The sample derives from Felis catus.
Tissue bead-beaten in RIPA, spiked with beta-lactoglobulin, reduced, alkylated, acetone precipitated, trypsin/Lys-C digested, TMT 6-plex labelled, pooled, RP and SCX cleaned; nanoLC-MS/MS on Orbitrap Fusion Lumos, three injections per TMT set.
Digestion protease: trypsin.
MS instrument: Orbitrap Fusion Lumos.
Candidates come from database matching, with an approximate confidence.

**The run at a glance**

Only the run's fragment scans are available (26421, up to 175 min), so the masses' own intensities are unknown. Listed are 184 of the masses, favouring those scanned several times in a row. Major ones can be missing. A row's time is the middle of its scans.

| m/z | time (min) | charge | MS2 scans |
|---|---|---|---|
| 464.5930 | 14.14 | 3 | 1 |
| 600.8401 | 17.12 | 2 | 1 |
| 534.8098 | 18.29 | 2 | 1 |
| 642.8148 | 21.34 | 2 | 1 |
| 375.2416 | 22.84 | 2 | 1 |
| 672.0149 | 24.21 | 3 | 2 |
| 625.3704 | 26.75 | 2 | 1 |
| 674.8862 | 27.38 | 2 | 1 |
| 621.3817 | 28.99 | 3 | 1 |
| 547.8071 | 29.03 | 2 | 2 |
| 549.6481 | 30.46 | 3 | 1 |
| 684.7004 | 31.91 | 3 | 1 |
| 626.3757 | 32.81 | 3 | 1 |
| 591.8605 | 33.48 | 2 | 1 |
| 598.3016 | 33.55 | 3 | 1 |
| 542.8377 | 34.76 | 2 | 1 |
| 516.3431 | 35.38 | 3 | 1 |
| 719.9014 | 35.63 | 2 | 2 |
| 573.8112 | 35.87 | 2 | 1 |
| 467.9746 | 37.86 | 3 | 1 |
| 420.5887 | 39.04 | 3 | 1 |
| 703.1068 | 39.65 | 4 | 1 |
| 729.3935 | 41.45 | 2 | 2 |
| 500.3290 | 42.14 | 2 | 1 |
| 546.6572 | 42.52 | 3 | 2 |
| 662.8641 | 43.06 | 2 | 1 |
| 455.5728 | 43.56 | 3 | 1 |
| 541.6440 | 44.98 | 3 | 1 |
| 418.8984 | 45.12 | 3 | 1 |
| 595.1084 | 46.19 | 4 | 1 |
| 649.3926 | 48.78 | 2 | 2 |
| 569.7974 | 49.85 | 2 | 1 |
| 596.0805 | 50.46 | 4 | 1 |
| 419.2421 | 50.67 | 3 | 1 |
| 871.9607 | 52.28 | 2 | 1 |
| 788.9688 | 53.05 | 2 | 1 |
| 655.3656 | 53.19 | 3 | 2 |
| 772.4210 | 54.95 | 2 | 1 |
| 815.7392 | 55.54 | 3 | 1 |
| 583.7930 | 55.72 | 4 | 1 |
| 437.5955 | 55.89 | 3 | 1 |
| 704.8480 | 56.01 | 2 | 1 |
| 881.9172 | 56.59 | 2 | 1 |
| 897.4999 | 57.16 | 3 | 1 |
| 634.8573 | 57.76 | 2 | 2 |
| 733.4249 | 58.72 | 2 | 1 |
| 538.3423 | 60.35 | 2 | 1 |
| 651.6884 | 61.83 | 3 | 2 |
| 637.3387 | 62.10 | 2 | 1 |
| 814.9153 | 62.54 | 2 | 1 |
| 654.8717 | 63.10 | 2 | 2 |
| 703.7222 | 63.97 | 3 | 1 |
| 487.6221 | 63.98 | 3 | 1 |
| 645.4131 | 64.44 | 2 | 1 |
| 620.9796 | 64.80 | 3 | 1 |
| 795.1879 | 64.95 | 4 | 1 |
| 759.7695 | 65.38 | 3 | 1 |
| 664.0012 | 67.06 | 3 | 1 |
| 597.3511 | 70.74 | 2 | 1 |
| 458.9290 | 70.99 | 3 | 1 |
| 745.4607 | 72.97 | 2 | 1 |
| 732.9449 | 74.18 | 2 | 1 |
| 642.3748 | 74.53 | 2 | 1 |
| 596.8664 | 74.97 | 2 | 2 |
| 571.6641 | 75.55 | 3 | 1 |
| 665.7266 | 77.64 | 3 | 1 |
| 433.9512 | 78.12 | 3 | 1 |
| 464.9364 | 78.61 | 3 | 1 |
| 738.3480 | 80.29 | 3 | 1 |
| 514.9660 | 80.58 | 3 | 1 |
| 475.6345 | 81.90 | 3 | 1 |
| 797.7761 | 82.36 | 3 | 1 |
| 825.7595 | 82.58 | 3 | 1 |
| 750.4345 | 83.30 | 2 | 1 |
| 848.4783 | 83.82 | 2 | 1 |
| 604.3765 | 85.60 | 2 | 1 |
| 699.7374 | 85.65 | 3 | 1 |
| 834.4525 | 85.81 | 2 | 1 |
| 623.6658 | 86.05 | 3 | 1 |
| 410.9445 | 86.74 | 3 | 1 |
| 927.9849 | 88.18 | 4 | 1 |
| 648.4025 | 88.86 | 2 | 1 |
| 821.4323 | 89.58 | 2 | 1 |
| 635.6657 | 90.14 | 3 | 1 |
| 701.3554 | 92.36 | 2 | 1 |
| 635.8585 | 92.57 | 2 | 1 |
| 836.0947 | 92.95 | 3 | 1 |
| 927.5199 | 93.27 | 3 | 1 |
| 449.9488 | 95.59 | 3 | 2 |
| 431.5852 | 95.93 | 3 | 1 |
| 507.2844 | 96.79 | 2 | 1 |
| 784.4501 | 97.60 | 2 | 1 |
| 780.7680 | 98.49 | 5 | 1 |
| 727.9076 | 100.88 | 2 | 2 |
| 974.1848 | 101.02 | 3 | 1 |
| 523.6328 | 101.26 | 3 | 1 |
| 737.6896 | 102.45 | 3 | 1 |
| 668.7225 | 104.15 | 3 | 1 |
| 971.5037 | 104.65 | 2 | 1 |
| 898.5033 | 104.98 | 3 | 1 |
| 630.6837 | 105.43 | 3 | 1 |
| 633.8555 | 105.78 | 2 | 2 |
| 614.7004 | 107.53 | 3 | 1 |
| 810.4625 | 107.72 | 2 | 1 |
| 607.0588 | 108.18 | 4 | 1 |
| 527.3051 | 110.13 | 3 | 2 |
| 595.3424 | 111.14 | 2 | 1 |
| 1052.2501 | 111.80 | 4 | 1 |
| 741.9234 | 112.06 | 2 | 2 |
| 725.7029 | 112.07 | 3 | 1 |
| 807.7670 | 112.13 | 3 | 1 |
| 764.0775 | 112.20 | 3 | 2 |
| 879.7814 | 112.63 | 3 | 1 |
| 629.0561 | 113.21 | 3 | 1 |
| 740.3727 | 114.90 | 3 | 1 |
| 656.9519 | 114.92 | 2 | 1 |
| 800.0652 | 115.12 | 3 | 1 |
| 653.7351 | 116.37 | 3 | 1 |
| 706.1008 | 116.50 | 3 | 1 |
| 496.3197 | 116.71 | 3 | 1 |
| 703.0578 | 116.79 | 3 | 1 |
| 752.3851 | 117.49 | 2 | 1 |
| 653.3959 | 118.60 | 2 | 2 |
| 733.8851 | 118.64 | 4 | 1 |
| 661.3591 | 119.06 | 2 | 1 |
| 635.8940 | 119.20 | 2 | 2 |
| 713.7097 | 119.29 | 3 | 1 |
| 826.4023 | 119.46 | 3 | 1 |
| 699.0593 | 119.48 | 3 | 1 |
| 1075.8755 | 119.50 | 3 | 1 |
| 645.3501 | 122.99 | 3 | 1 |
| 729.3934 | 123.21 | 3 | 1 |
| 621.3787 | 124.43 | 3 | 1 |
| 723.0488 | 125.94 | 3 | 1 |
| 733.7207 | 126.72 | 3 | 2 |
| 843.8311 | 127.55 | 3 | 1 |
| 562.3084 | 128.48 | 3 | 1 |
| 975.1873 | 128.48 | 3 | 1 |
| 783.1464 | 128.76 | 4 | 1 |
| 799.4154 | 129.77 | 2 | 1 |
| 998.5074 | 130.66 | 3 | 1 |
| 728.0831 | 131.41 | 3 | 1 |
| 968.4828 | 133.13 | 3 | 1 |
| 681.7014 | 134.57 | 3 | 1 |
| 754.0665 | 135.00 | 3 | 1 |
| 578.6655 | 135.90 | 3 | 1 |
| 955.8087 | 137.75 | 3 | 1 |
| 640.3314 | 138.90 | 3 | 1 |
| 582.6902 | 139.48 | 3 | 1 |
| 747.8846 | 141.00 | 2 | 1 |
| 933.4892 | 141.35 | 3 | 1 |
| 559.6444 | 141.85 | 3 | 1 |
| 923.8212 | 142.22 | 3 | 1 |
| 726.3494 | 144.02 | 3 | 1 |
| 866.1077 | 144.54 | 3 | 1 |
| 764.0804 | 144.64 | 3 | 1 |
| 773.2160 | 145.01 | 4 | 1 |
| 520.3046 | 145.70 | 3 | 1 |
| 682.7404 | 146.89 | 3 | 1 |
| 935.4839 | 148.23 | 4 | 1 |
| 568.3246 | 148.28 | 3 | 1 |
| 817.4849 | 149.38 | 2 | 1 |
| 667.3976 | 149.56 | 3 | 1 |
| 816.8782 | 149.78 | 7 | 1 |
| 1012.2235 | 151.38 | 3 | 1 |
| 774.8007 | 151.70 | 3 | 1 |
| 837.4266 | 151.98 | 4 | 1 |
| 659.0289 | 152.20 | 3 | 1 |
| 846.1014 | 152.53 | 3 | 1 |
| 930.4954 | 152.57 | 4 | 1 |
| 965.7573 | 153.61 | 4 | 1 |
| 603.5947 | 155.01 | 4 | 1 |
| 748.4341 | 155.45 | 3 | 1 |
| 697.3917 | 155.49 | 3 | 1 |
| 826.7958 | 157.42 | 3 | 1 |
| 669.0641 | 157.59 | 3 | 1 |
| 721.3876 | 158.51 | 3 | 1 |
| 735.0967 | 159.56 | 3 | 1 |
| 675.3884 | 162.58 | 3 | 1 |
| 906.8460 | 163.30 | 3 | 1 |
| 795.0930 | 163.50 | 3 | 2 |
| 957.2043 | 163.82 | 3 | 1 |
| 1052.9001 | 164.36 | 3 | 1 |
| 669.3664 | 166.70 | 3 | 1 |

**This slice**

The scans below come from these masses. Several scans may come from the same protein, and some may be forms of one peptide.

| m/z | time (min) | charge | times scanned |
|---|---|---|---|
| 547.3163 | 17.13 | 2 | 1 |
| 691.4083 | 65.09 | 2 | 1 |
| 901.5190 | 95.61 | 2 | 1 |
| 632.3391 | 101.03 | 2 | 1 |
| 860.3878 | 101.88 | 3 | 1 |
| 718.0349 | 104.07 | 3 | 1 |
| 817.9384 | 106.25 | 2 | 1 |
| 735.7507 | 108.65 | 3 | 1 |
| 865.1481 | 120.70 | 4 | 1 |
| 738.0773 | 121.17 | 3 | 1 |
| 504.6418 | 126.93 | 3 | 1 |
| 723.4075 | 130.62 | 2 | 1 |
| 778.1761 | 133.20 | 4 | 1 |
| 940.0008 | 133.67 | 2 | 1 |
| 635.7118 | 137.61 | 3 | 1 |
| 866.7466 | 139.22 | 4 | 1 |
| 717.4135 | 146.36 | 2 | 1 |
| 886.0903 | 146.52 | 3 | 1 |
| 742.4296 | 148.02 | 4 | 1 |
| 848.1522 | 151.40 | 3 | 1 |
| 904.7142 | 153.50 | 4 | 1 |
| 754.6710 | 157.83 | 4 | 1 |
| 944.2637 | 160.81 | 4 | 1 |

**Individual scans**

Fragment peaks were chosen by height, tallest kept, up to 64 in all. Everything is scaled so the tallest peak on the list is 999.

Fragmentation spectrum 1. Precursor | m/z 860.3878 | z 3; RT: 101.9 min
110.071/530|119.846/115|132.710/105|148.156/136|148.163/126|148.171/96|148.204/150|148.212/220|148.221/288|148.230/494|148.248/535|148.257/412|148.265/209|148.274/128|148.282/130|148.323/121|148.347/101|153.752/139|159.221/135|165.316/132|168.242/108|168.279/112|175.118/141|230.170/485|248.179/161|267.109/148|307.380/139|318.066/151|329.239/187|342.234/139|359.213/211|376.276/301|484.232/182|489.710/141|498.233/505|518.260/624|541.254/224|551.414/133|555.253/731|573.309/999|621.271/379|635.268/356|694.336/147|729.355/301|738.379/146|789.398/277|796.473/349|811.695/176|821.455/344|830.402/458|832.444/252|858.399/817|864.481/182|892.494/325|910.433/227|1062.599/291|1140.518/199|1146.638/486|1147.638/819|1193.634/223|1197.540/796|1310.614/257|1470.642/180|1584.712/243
What it could be:
1. [+229.1629]-C[+57.0215]QPNEHNC[+57.0215]LGTEMC[+57.0215]ILMSR, confident, 99%
Protein: EGF-like domain-containing protein (LRP1, A0ABI7YCZ1)
Identified fragments: y1+ at 175.118, y7+ at 910.433, y9+ at 1140.518, y10+ at 1197.540, y11+ at 1310.614, y12+ at 1470.642, y13+ at 1584.712, b2+ at 518.260, b4+ at 729.355, b5+ at 858.399, b6++ at 498.233, b7++ at 555.253, b8++ at 635.268, b6-NH3++ at 489.710, a5+ at 830.402, Imm-H at 110.071, tag ion at 230.170

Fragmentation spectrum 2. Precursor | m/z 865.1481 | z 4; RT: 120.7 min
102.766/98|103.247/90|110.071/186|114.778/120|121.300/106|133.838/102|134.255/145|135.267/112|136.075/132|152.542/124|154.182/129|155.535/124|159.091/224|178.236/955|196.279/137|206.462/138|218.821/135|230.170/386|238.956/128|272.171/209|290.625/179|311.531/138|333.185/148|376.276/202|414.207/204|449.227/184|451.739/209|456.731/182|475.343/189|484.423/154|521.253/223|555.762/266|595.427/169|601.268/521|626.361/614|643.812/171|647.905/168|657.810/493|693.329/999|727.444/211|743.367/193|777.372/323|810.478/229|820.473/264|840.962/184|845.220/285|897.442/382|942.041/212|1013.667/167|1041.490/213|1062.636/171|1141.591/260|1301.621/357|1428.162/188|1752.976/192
What it could be:
1. [+229.1629]-GIHSC[+57.0215]QEC[+57.0215]LAVSPAC[+57.0215]AWC[+57.0215]SDEALPLGSPR, fairly confident, 90%
Protein: Integrin beta (A0ABI7XGG0)
Identified fragments: y2+ at 272.171, y6+ at 626.361, y8+ at 810.478, y11+ at 1141.591, y12+ at 1301.621, b6++ at 456.731, b7+ at 1041.490, b7++ at 521.253, b8++ at 601.268, b9++ at 657.810, b10++ at 693.329, b12-H2O++ at 777.372, Imm-H at 110.071, Imm-W at 159.091, tag ion at 230.170

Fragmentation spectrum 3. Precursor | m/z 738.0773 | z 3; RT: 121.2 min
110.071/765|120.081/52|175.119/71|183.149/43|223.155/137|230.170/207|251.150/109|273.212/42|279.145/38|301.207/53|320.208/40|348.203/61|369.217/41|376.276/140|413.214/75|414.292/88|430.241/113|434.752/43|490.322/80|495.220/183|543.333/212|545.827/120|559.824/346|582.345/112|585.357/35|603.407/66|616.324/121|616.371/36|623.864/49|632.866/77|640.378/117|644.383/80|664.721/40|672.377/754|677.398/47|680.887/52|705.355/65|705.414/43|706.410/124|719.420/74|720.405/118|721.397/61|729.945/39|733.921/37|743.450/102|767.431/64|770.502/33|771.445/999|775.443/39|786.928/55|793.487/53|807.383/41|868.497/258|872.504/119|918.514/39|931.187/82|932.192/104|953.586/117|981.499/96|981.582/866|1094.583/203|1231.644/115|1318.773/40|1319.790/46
What it could be:
1. [+229.1629]-ALEEVPIHIEDPPLPSAR, confident, 99%
Protein: Capping protein regulator and myosin 1 linker 1 (CARMIL1, A0ABI7YL61)
Identified fragments: y1+ at 175.119, y4+ at 430.241, y6+ at 640.378, y7++ at 369.217, y9+ at 981.499, y10+ at 1094.583, y11+ at 1231.644, y11++ at 616.324, y13++ at 721.397, b1+ at 301.207, b2+ at 414.292, b3+ at 543.333, b4+ at 672.377, b5+ at 771.445, b6+ at 868.497, b7+ at 981.582, b8++ at 559.824, b9++ at 616.371, b10++ at 680.887, b12++ at 786.928, y4-NH3+ at 413.214, y7-H2O+ at 719.420, y7-NH3+ at 720.405, a1+ at 273.212, a4+ at 644.383, a5+ at 743.450, a7+ at 953.586, internal-IH-CO at 223.155, internal-IH at 251.150, internal-PIH at 348.203, internal-HIED at 495.220, internal-PIHIED at 705.355, Imm-H at 110.071, tag ion at 230.170

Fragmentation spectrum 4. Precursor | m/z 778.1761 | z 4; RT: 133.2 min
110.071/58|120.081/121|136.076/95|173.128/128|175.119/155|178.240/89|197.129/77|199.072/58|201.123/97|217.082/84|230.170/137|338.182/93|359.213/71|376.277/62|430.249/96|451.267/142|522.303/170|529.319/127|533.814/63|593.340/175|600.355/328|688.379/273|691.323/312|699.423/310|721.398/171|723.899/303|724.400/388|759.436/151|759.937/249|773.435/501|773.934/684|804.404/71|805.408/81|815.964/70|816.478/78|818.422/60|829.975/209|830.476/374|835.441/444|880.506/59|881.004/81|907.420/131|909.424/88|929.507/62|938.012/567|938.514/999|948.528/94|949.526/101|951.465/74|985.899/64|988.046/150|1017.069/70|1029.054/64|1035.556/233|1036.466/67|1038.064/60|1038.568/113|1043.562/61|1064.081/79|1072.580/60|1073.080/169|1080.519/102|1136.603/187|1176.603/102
What it could be:
1. [+229.1629]-EAVAVPNRPPDAVLTDVTSLNQAALYR, confident, 99%
Protein: Ketoreductase domain-containing protein (HSD17B4, A0ABI7YJ45)
Identified fragments: y1+ at 175.119, y2+ at 338.182, y3+ at 451.267, y4+ at 522.303, y5+ at 593.340, y6+ at 721.398, y7+ at 835.441, y8+ at 948.528, y9+ at 1035.556, y10+ at 1136.603, b1+ at 359.213, b2+ at 430.249, b3+ at 529.319, b4+ at 600.355, b5+ at 699.423, b8++ at 533.814, b11++ at 688.379, b12++ at 723.899, b13++ at 773.435, b14++ at 829.975, b15++ at 880.506, b16++ at 938.012, b18++ at 1038.064, y7-NH3+ at 818.422, b16-NH3++ at 929.507, b19-H2O++ at 1072.580, b19-NH3++ at 1073.080, internal-VT-CO at 173.128, internal-VP at 197.129, internal-TD-H2O at 199.072, internal-VT at 201.123, internal-TD at 217.082, Imm-Y at 136.076, tag ion at 230.170, b12++ isotope at 724.400, b13++ isotope at 773.934, b14++ isotope at 830.476, b15++ isotope at 881.004, b16++ isotope at 938.514, y8+ isotope at 949.526, b18++ isotope at 1038.568

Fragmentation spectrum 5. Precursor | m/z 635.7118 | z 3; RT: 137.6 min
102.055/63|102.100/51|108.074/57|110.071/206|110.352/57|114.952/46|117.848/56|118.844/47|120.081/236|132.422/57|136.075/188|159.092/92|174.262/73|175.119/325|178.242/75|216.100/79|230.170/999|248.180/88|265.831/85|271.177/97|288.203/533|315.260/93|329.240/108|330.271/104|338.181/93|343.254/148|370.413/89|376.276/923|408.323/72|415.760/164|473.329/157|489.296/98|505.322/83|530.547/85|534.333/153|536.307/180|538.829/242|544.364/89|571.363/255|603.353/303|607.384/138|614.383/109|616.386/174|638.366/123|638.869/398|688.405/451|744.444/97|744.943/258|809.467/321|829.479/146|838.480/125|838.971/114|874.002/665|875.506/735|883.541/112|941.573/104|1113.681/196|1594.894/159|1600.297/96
What it could be:
1. [+229.1629]-GGK[+229.1629]EFVEAVLELR, confident, 99%
Protein: Core histone macro-H2A (MACROH2A1, A0ABI7XPM0)
Identified fragments: y1+ at 175.119, y2+ at 288.203, y7+ at 829.479, b4++ at 415.760, b5++ at 489.296, b6++ at 538.829, b7++ at 603.353, b8++ at 638.869, b9++ at 688.405, b10++ at 744.943, b11++ at 809.467, y2-NH3+ at 271.177, Imm-E at 102.055, Imm-F at 120.081, tag ion at 230.170

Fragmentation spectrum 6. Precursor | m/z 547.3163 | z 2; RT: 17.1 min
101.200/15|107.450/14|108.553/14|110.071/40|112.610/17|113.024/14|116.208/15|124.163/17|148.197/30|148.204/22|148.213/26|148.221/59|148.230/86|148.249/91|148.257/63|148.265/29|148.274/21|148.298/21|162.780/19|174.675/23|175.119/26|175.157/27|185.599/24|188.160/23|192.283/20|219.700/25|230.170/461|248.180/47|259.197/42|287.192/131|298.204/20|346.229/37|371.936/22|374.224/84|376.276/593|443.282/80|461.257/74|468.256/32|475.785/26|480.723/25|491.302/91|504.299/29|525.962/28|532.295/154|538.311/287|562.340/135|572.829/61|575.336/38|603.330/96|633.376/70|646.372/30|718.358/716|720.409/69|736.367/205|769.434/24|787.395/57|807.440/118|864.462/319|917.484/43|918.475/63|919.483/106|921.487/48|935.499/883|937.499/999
What it could be:
1. [+229.1629]-GSSAADK[+229.1629], confident, 99%
Protein: Ketoreductase domain-containing protein (HSD17B4, A0ABI7YJ45)
Identified fragments: y1+ at 376.276, y2+ at 491.302, y3+ at 562.340, y4+ at 633.376, y5+ at 720.409, y6+ at 807.440, b1+ at 287.192, b2+ at 374.224, b3+ at 461.257, b4+ at 532.295, b5+ at 603.330, b6+ at 718.358, a1+ at 259.197, a2+ at 346.229, a4+ at 504.299, a5+ at 575.336, precursor-H2O++ at 538.311, tag ion at 230.170

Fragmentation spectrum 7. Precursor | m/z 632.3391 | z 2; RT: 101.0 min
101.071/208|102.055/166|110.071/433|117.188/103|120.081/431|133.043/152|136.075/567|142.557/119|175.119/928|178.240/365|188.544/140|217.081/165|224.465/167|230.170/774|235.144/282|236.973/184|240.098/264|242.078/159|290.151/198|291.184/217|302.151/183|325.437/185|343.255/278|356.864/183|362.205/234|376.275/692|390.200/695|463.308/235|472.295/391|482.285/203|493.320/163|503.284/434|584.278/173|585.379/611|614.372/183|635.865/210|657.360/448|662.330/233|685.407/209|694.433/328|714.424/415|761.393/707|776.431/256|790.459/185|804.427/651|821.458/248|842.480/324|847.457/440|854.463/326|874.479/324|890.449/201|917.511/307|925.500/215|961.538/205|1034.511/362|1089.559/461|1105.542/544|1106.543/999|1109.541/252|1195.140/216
What it could be:
1. [+229.1629]-C[+57.0215]LPGFLGDR, confident, 99%
Protein: EGF-like domain-containing protein (LRP1, A0ABI7YCZ1)
Identified fragments: y1+ at 175.119, y7+ at 761.393, y8+ at 874.479, b1+ at 390.200, b2+ at 503.284, b4+ at 657.360, b5+ at 804.427, b6+ at 917.511, b8+ at 1089.559, a1+ at 362.205, a5+ at 776.431, internal-PGF at 302.151, Imm-F at 120.081, Imm-C(cam) at 133.043, tag ion at 230.170

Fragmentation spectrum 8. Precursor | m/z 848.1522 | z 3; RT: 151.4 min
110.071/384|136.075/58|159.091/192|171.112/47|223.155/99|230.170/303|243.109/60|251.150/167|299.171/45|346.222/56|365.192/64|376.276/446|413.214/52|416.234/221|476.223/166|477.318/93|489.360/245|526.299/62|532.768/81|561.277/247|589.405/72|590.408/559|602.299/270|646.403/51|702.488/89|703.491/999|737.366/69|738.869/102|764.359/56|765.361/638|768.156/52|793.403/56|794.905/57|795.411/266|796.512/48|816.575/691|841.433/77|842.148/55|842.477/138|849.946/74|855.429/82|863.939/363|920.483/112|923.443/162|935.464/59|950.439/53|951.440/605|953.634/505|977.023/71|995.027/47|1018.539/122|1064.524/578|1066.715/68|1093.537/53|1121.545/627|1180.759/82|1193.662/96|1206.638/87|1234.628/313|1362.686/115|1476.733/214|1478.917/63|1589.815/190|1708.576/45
What it could be:
1. [+229.1629]-ADGEYWLGLQNLHLLTLK[+229.1629], confident, 99%
Protein: Fibrinogen C-terminal domain-containing protein (MFAP4, A0ABI8A1L0)
Identified fragments: y1+ at 376.276, y2+ at 489.360, y3+ at 590.408, y4+ at 703.491, y5+ at 816.575, y6+ at 953.634, y6++ at 477.318, y7+ at 1066.715, y8+ at 1180.759, y11+ at 1478.917, y12++ at 796.512, b2+ at 416.234, b4+ at 602.299, b5+ at 765.361, b6+ at 951.440, b7+ at 1064.524, b8+ at 1121.545, b9+ at 1234.628, b10+ at 1362.686, b11+ at 1476.733, b12+ at 1589.815, b13++ at 863.939, b14++ at 920.483, b15++ at 977.023, y9-NH3++ at 646.403, b13-NH3++ at 855.429, b16-H2O++ at 1018.539, a5+ at 737.366, a6+ at 923.443, a9+ at 1206.638, precursor-H2O+++ at 842.148, precursor-NH3+++ at 842.477, internal-LG at 171.112, internal-LH-CO at 223.155, internal-QN at 243.109, internal-LH at 251.150, internal-GLQ at 299.171, internal-NLH at 365.192, internal-GLQN at 413.214, Imm-H at 110.071, Imm-Y at 136.075, Imm-W at 159.091, tag ion at 230.170

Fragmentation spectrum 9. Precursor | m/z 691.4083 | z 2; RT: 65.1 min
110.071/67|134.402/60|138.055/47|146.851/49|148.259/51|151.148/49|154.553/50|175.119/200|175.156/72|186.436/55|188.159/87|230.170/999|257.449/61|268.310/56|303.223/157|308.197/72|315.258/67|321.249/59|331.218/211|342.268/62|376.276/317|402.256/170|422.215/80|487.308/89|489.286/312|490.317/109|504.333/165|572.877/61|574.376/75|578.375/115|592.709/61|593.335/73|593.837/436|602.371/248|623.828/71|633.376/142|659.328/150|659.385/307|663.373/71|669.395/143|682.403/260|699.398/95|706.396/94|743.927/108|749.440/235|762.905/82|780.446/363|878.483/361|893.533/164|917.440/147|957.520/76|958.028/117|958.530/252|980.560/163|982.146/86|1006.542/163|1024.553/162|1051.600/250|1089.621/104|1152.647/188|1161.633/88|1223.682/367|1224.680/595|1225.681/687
What it could be:
1. [+229.1629]-TASLFEQK[+229.1629], confident, 99%
Protein: C2 domain-containing protein (MYOF, A0ABI7XJ63)
Identified fragments: y1+ at 376.276, y2+ at 504.333, y3+ at 633.376, y4+ at 780.446, y5+ at 893.533, y6+ at 980.560, y7+ at 1051.600, b1+ at 331.218, b2+ at 402.256, b3+ at 489.286, b4+ at 602.371, b5+ at 749.440, b6+ at 878.483, b7+ at 1006.542, y2-NH3+ at 487.308, a1+ at 303.223, a4+ at 574.376, precursor-H2O++ at 682.403, tag ion at 230.170

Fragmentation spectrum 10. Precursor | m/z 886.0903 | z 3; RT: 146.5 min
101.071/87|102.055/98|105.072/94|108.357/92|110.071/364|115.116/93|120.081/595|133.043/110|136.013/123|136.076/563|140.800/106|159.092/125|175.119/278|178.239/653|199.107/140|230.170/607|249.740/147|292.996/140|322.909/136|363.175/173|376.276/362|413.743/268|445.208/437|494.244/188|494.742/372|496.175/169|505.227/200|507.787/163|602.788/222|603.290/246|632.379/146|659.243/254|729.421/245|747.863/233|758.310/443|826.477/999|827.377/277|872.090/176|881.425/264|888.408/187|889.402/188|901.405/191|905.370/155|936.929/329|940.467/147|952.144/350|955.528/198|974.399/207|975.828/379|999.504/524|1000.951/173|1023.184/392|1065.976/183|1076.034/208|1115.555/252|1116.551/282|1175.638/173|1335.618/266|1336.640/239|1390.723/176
What it could be: unidentified

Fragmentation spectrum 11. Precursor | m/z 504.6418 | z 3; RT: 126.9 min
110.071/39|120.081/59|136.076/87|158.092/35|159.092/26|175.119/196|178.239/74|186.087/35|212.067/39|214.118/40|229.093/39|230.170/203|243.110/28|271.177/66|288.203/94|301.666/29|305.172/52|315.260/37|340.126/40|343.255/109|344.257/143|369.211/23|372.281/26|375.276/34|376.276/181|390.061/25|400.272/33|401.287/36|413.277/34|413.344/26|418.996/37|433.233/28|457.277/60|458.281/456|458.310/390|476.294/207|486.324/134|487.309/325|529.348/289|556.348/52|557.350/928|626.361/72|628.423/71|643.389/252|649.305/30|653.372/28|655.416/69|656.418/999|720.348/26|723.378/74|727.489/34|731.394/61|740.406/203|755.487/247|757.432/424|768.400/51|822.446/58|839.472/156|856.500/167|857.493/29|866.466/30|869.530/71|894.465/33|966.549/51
What it could be:
1. [+229.1629]-IDVVVNNAGILR, confident, 99%
Protein: Ketoreductase domain-containing protein (HSD17B4, A0ABI7YJ45)
Identified fragments: y1+ at 175.119, y2+ at 288.203, y3+ at 401.287, y4+ at 458.310, y5+ at 529.348, y6+ at 643.389, y7+ at 757.432, y8+ at 856.500, b1+ at 343.255, b2+ at 458.281, b3+ at 557.350, b4+ at 656.418, b5+ at 755.487, b6+ at 869.530, y1-NH3+ at 158.092, y2-NH3+ at 271.177, y6-NH3+ at 626.361, y7-NH3+ at 740.406, y8-NH3+ at 839.472, b7-NH3+ at 966.549, a1+ at 315.260, a4+ at 628.423, a5+ at 727.489, internal-NA at 186.087, internal-VN at 214.118, internal-NN at 229.093, internal-NAG at 243.110, tag ion at 230.170

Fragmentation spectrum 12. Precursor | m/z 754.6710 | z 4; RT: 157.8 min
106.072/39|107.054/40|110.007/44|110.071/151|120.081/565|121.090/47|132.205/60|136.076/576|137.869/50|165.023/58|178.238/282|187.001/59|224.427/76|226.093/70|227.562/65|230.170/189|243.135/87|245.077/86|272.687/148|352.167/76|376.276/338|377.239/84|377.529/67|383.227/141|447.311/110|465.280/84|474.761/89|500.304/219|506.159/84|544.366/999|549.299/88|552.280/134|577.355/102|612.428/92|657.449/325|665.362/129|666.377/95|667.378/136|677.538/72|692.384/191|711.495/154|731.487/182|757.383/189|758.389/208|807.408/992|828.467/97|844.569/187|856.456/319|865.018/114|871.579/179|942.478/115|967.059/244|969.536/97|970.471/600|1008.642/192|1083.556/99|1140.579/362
What it could be:
1. [+229.1629]-FSLDDYLGFLELDLHHTIIPAK[+229.1629], confident, 99%
Protein: C2 domain-containing protein (MYOF, A0ABI7XJ63)
Identified fragments: y1+ at 376.276, y2+ at 447.311, y3+ at 544.366, y3++ at 272.687, y4+ at 657.449, y6+ at 871.579, y7+ at 1008.642, y13++ at 865.018, y15++ at 967.059, b1+ at 377.239, b3+ at 577.355, b4+ at 692.384, b5+ at 807.408, b6+ at 970.471, b7+ at 1083.556, b8+ at 1140.579, a6+ at 942.478, internal-LE at 243.135, internal-HTII at 465.280, Imm-H at 110.071, Imm-F at 120.081, Imm-Y at 136.076, tag ion at 230.170

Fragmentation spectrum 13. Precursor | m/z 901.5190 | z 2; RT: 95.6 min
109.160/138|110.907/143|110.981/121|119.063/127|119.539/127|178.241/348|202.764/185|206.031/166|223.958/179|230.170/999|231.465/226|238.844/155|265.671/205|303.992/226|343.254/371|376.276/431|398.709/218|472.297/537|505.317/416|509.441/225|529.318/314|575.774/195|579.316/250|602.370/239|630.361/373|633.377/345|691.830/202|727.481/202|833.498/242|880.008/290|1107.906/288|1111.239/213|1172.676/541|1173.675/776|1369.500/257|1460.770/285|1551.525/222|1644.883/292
What it could be:
1. [+229.1629]-IEGTPLETVQEK[+229.1629], confident, 99%
Protein: NADH dehydrogenase [ubiquinone] 1 beta subcomplex subunit 3 (NDUFB3, A0ABI8A0X7)
Identified fragments: y1+ at 376.276, y2+ at 505.317, y3+ at 633.377, y5+ at 833.498, y8+ at 1172.676, b1+ at 343.254, b2+ at 472.297, b3+ at 529.318, b4+ at 630.361, a4+ at 602.370, tag ion at 230.170, y8+ isotope at 1173.675

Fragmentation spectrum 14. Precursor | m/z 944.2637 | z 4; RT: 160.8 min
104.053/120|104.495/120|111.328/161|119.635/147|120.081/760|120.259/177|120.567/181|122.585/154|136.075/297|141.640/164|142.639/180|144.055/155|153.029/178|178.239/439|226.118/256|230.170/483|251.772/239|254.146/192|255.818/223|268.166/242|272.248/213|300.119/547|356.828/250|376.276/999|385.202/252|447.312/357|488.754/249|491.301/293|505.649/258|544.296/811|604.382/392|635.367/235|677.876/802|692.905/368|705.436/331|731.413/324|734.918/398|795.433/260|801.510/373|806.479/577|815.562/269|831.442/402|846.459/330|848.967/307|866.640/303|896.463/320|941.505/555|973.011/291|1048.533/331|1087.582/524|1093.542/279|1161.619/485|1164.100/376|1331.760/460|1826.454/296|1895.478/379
What it could be:
1. [+229.1629]-GHHVAQLDPLGILDADLDSFVPSDLITTIDK[+229.1629], fairly confident, 90%
Protein: oxoglutarate dehydrogenase (succinyl-transferring) (OGDHL, A0ABI7WQU9)
Identified fragments: y1+ at 376.276, y2+ at 491.301, y3+ at 604.382, y4+ at 705.436, y5+ at 806.479, y10+ at 1331.760, b5+ at 731.413, b8+ at 1087.582, b8++ at 544.296, b11++ at 677.876, b16++ at 941.505, b20-NH3++ at 1164.100, internal-PLG at 268.166, internal-PSD at 300.119, Imm-F at 120.081, tag ion at 230.170

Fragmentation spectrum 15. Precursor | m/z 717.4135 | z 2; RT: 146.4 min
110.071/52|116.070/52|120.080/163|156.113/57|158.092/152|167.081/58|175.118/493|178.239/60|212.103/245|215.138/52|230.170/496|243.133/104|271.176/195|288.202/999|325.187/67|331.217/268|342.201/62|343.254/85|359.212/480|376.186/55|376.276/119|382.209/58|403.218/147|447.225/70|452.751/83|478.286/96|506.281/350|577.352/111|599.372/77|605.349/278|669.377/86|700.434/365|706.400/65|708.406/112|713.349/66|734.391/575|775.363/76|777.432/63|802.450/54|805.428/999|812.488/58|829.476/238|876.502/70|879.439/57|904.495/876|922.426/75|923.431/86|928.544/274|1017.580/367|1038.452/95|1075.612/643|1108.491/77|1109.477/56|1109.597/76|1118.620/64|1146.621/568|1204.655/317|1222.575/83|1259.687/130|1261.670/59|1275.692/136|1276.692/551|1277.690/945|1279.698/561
Against scan 5, the neutral mass is about 471.30 Da lighter. Recurring here: that scan's y1+, y2+ and y7+.
What it could be:
1. [+229.1629]-EFVEAVLELR, confident, 99%
Protein: Core histone macro-H2A (MACROH2A1, A0ABI7XPM0)
Identified fragments: y1+ at 175.118, y2+ at 288.202, y6+ at 700.434, y7+ at 829.476, y8+ at 928.544, y9+ at 1075.612, b1+ at 359.212, b2+ at 506.281, b3+ at 605.349, b4+ at 734.391, b5+ at 805.428, b6+ at 904.495, b7+ at 1017.580, b8+ at 1146.621, y1-NH3+ at 158.092, y2-NH3+ at 271.176, a1+ at 331.217, a2+ at 478.286, a3+ at 577.352, a4+ at 706.400, a5+ at 777.432, a6+ at 876.502, a8+ at 1118.620, precursor-H2O++ at 708.406, internal-LE-CO at 215.138, internal-LE at 243.133, internal-VLE at 342.201, internal-FVE at 376.186, internal-FVEA at 447.225, Imm-F at 120.080, tag ion at 230.170

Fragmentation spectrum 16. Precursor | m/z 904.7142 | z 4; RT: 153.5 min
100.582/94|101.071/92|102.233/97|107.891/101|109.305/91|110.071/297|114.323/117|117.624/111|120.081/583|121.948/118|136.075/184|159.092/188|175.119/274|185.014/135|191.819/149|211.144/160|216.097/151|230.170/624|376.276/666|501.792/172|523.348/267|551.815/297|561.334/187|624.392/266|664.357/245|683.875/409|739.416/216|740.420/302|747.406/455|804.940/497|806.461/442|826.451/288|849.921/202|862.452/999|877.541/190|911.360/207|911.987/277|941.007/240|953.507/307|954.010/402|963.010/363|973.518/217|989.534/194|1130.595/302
What it could be:
1. [+229.1629]-LK[+229.1629]VYDC[+57.0215]ELEDVTEFGGLTDFSDTFK[+229.1629], fairly confident, 90%
Protein: C2 domain-containing protein (MYOF, A0ABI7XJ63)
Identified fragments: y1+ at 376.276, y2+ at 523.348, y3+ at 624.392, y4+ at 739.416, y5+ at 826.451, y6+ at 973.518, b7++ at 683.875, b8++ at 740.420, b9++ at 804.940, b10++ at 862.452, b11++ at 911.987, b12-H2O++ at 953.507, Imm-F at 120.081, Imm-Y at 136.075, tag ion at 230.170, b12-H2O++ isotope at 954.010

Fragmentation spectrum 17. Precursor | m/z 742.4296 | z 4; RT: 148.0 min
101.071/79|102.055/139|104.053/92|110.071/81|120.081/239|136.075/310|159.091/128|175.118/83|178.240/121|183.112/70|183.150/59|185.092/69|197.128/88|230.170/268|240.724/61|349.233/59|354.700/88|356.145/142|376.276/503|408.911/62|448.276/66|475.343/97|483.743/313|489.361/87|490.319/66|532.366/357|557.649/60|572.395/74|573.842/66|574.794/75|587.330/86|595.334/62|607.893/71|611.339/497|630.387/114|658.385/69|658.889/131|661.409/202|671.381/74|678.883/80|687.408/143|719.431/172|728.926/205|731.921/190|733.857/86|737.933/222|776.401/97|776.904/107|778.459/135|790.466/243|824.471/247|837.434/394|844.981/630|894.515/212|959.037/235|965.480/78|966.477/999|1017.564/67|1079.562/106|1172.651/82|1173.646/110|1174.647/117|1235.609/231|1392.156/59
What it could be:
1. [+229.1629]-GQVLPAHTLLNTVDVELIYEGVK[+229.1629], confident, 99%
Protein: Acetyl-CoA carboxylase 1 (ACACA, A0ABI8ACI9)
Identified fragments: y1+ at 376.276, y2+ at 475.343, y3+ at 532.366, y4+ at 661.409, y5+ at 824.471, b9++ at 573.842, b10++ at 630.387, b11++ at 687.408, b12++ at 737.933, b14++ at 844.981, b15++ at 894.515, b16++ at 959.037, b6-NH3+ at 778.459, b12-H2O++ at 728.926, Imm-Q at 101.071, Imm-E at 102.055, Imm-H at 110.071, Imm-Y at 136.075, tag ion at 230.170

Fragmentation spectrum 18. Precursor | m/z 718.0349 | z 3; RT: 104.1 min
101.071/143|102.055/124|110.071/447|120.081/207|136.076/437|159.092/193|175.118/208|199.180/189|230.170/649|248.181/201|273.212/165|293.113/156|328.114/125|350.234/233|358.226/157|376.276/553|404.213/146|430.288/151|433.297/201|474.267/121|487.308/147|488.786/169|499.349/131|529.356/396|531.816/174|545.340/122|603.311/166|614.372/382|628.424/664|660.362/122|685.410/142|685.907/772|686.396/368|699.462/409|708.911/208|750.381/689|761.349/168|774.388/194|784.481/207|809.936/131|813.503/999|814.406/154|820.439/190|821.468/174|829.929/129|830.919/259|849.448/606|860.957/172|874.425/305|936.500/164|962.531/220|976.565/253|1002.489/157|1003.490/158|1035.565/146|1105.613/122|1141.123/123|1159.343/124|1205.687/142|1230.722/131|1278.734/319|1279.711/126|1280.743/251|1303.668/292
What it could be:
1. TSSAREELQSTLVFEEIGR, confident, 99%
Protein: Ketoreductase domain-containing protein (HSD17B4, A0ABI7YJ45)
Identified fragments: y1+ at 175.118, y4+ at 474.267, y5+ at 603.311, y6+ at 750.381, y7+ at 849.448, y8+ at 962.531, b7+ at 761.349, b8+ at 874.425, b9+ at 1002.489, b12+ at 1303.668, b15-H2O++ at 830.919, Imm-Q at 101.071, Imm-E at 102.055, Imm-F at 120.081, b9+ isotope at 1003.490

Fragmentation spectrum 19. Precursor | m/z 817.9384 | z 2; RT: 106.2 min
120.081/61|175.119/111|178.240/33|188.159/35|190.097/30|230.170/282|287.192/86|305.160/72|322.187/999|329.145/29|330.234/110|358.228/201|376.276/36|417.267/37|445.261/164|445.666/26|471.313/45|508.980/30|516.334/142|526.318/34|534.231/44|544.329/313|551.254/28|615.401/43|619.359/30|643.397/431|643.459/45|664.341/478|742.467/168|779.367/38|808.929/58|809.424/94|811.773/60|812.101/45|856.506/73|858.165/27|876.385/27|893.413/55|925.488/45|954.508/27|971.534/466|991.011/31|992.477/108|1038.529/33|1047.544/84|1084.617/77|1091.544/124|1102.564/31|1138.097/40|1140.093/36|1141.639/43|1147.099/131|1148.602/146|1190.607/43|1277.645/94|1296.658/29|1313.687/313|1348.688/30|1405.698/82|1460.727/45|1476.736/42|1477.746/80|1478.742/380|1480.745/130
What it could be:
1. [+229.1629]-GASVVVNDLGGDFR, confident, 99%
Protein: Ketoreductase domain-containing protein (HSD17B4, A0ABI7YJ45)
Identified fragments: y1+ at 175.119, y2+ at 322.187, y5+ at 551.254, y6+ at 664.341, y7+ at 779.367, y8+ at 893.413, y9+ at 992.477, y10+ at 1091.544, y11+ at 1190.607, y12+ at 1277.645, y13+ at 1348.688, b1+ at 287.192, b2+ at 358.228, b3+ at 445.261, b4+ at 544.329, b5+ at 643.397, b6+ at 742.467, b7+ at 856.506, b8+ at 971.534, b9+ at 1084.617, b10+ at 1141.639, b12+ at 1313.687, y2-NH3+ at 305.160, y5-NH3+ at 534.231, y8-NH3+ at 876.385, b4-H2O+ at 526.318, b8-NH3+ at 954.508, b12-NH3+ at 1296.658, a2+ at 330.234, a3+ at 417.267, a4+ at 516.334, a5+ at 615.401, precursor-H2O++ at 808.929, precursor-NH3++ at 809.424, internal-VND at 329.145, Imm-F at 120.081, tag ion at 230.170

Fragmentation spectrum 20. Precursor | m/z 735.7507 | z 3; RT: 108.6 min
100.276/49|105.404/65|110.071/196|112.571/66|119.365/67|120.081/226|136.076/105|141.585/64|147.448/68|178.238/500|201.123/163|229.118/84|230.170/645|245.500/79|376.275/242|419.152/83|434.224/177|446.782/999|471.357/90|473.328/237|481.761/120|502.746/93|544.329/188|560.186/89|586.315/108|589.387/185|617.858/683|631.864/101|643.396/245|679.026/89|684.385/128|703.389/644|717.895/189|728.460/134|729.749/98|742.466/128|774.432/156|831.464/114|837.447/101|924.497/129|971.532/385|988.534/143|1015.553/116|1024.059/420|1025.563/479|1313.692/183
Relative to scan 19, the neutral mass is about 570.37 Da heavier. The peaks in common include scan 19's b4+, b5+, b6+, b8+ and b12+.
What it could be:
1. [+229.1629]-GASVVVNDLGGDFRGVGK[+229.1629], confident, 99%
Protein: Ketoreductase domain-containing protein (HSD17B4, A0ABI7YJ45)
Identified fragments: y1+ at 376.275, y4+ at 589.387, y6++ at 446.782, y10++ at 617.858, y14++ at 831.464, b4+ at 544.329, b5+ at 643.396, b6+ at 742.466, b8+ at 971.532, b12+ at 1313.692, b15++ at 837.447, y5-NH3+ at 728.460, precursor-H2O+++ at 729.749, internal-DL-CO at 201.123, internal-DL at 229.118, Imm-F at 120.081, tag ion at 230.170

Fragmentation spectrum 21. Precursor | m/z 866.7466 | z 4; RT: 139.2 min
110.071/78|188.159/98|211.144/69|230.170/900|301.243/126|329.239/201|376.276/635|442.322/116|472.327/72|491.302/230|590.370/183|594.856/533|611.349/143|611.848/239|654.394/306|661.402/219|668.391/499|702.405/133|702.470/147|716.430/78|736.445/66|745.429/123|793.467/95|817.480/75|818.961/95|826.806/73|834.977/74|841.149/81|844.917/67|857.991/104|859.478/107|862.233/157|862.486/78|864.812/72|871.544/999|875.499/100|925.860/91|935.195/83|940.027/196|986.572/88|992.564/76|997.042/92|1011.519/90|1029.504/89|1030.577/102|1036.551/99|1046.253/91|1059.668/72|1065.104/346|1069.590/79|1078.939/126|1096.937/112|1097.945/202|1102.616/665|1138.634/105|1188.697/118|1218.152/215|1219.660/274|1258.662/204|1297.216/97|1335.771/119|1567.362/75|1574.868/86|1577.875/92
What it could be:
1. [+229.1629]-VLMEK[+229.1629]EFPGFLENQK[+229.1629]DPLAVDK[+229.1629], confident, 99%
Protein: Protein S100-A10 (A0ABI7ZF33)
Identified fragments: y1+ at 376.276, y2+ at 491.302, y3+ at 590.370, y4+ at 661.402, y6+ at 871.544, y7+ at 986.572, y9++ at 736.445, y10++ at 793.467, y11++ at 857.991, y15++ at 1065.104, y16++ at 1138.634, b1+ at 329.239, b2+ at 442.322, b4+ at 702.405, b5+ at 1059.668, b6+ at 1188.697, b6++ at 594.856, b7+ at 1335.771, b7++ at 668.391, b9++ at 745.429, b10++ at 818.961, b11++ at 875.499, b12++ at 940.027, b13++ at 997.042, b15+++ at 826.806, b16++ at 1297.216, b18+++ at 935.195, a1+ at 301.243, precursor-NH3++++ at 862.486, internal-PL at 211.144, tag ion at 230.170

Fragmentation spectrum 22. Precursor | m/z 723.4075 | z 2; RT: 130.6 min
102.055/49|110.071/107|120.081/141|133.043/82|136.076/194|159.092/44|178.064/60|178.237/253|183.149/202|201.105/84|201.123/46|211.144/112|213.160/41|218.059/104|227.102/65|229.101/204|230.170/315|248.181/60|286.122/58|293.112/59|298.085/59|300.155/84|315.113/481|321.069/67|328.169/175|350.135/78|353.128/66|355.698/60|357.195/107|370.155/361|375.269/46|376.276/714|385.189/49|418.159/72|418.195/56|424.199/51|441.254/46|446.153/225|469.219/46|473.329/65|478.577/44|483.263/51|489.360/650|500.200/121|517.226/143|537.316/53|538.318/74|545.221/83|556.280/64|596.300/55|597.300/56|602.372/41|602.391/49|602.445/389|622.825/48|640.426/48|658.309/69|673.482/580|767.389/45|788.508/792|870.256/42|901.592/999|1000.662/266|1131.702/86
What it could be:
1. C[+57.0215]GPMVLDALIK[+229.1629], confident, 99%
Protein: Succinate dehydrogenase [ubiquinone] iron-sulfur subunit, mitochondrial (SDHB, A0ABI7ZAK4)
Identified fragments: y1+ at 376.276, y2+ at 489.360, y3+ at 602.445, y4+ at 673.482, y5+ at 788.508, y6+ at 901.592, y7+ at 1000.662, y8+ at 1131.702, b2+ at 218.059, b3+ at 315.113, b4+ at 446.153, b5+ at 545.221, b6+ at 658.309, a1+ at 133.043, a4+ at 418.159, a5+ at 517.226, internal-PM-CO at 201.105, internal-VL at 213.160, internal-PM at 229.101, internal-GPM at 286.122, internal-LDA at 300.155, internal-PMV at 328.169, internal-GPMV at 385.189, internal-PMVL at 441.254, internal-PMVLD at 556.280, tag ion at 230.170

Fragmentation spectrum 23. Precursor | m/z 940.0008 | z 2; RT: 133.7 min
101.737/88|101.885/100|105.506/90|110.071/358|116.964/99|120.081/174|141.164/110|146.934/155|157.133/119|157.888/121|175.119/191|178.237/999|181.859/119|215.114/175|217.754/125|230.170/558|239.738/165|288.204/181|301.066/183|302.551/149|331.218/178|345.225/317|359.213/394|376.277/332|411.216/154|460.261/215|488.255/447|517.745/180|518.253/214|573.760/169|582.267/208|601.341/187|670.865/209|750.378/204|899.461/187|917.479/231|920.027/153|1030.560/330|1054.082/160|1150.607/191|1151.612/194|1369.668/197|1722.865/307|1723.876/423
Compared with scan 18, the neutral mass is about 273.10 Da lighter. The peaks in common include scan 18's y1+ and y6+. Moved by the same mass: that scan's b7+ to 488.255 (b2+ here), b8+ to 601.341 (b3+ here), b12+ to 1030.560 (b7+ here).
What it could be:
1. [+229.1629]-EELQSTLVFEEIGR, confident, 99%
Protein: Ketoreductase domain-containing protein (HSD17B4, A0ABI7YJ45)
Identified fragments: y1+ at 175.119, y3+ at 345.225, y6+ at 750.378, y10+ at 1150.607, b1+ at 359.213, b2+ at 488.255, b3+ at 601.341, b6+ at 917.479, b7+ at 1030.560, y2-NH3+ at 215.114, b6-H2O+ at 899.461, a1+ at 331.218, a2+ at 460.261, Imm-F at 120.081, tag ion at 230.170, y10+ isotope at 1151.612

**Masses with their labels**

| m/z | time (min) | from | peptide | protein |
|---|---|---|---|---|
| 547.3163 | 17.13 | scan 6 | [+229.1629]-GSSAADK[+229.1629] | HSD17B4 |
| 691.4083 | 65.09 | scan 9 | [+229.1629]-TASLFEQK[+229.1629] | MYOF |
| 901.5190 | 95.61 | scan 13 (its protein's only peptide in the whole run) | [+229.1629]-IEGTPLETVQEK[+229.1629] | NDUFB3 (rests on one peptide) |
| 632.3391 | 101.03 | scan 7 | [+229.1629]-C[+57.0215]LPGFLGDR | LRP1 |
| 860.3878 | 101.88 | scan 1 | [+229.1629]-C[+57.0215]QPNEHNC[+57.0215]LGTEMC[+57.0215]ILMSR | LRP1 |
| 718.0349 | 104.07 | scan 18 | TSSAREELQSTLVFEEIGR | HSD17B4 |
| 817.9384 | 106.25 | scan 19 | [+229.1629]-GASVVVNDLGGDFR | HSD17B4 |
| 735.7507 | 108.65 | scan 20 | [+229.1629]-GASVVVNDLGGDFRGVGK[+229.1629] | HSD17B4 |
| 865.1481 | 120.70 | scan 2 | [+229.1629]-GIHSC[+57.0215]QEC[+57.0215]LAVSPAC[+57.0215]AWC[+57.0215]SDEALPLGSPR | Integrin beta (A0ABI7XGG0) |
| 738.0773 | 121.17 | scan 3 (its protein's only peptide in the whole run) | [+229.1629]-ALEEVPIHIEDPPLPSAR | CARMIL1 (rests on one peptide) |
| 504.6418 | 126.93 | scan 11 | [+229.1629]-IDVVVNNAGILR | HSD17B4 |
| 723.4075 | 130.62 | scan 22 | C[+57.0215]GPMVLDALIK[+229.1629] | SDHB |
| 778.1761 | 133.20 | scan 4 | [+229.1629]-EAVAVPNRPPDAVLTDVTSLNQAALYR | HSD17B4 |
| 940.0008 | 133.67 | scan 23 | [+229.1629]-EELQSTLVFEEIGR | HSD17B4 |
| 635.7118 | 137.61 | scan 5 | [+229.1629]-GGK[+229.1629]EFVEAVLELR | MACROH2A1 |
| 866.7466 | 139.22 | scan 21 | [+229.1629]-VLMEK[+229.1629]EFPGFLENQK[+229.1629]DPLAVDK[+229.1629] | Protein S100-A10 (A0ABI7ZF33) |
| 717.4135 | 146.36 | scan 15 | [+229.1629]-EFVEAVLELR | MACROH2A1 |
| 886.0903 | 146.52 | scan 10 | unlabelled | - |
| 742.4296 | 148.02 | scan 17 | [+229.1629]-GQVLPAHTLLNTVDVELIYEGVK[+229.1629] | ACACA |
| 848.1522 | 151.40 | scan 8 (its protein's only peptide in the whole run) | [+229.1629]-ADGEYWLGLQNLHLLTLK[+229.1629] | MFAP4 (rests on one peptide) |
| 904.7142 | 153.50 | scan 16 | [+229.1629]-LK[+229.1629]VYDC[+57.0215]ELEDVTEFGGLTDFSDTFK[+229.1629] | MYOF |
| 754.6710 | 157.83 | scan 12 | [+229.1629]-FSLDDYLGFLELDLHHTIIPAK[+229.1629] | MYOF |
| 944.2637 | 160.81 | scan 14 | [+229.1629]-GHHVAQLDPLGILDADLDSFVPSDLITTIDK[+229.1629] | OGDHL |

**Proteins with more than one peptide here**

- Scans 1 and 7: 2 peptides of EGF-like domain-containing protein (LRP1, A0ABI7YCZ1). These scans cover residues 72-90 and 4384-4392 of its 4634 residues.
- Scans 4, 6, 11, 18, 19, 20 and 23: 7 peptides of Ketoreductase domain-containing protein (HSD17B4, A0ABI7YJ45). These scans cover residues 33-57, 93-104, 456-482 and 591-609 of its 712 residues.
- Scans 5 and 15: 2 peptides of Core histone macro-H2A (MACROH2A1, A0ABI7XPM0). These scans cover residues 236-248 of its 371 residues.
- Scans 9, 12 and 16: 3 peptides of C2 domain-containing protein (MYOF, A0ABI7XJ63). These scans cover residues 1497-1521, 1912-1933 and 1956-1963 of its 2080 residues.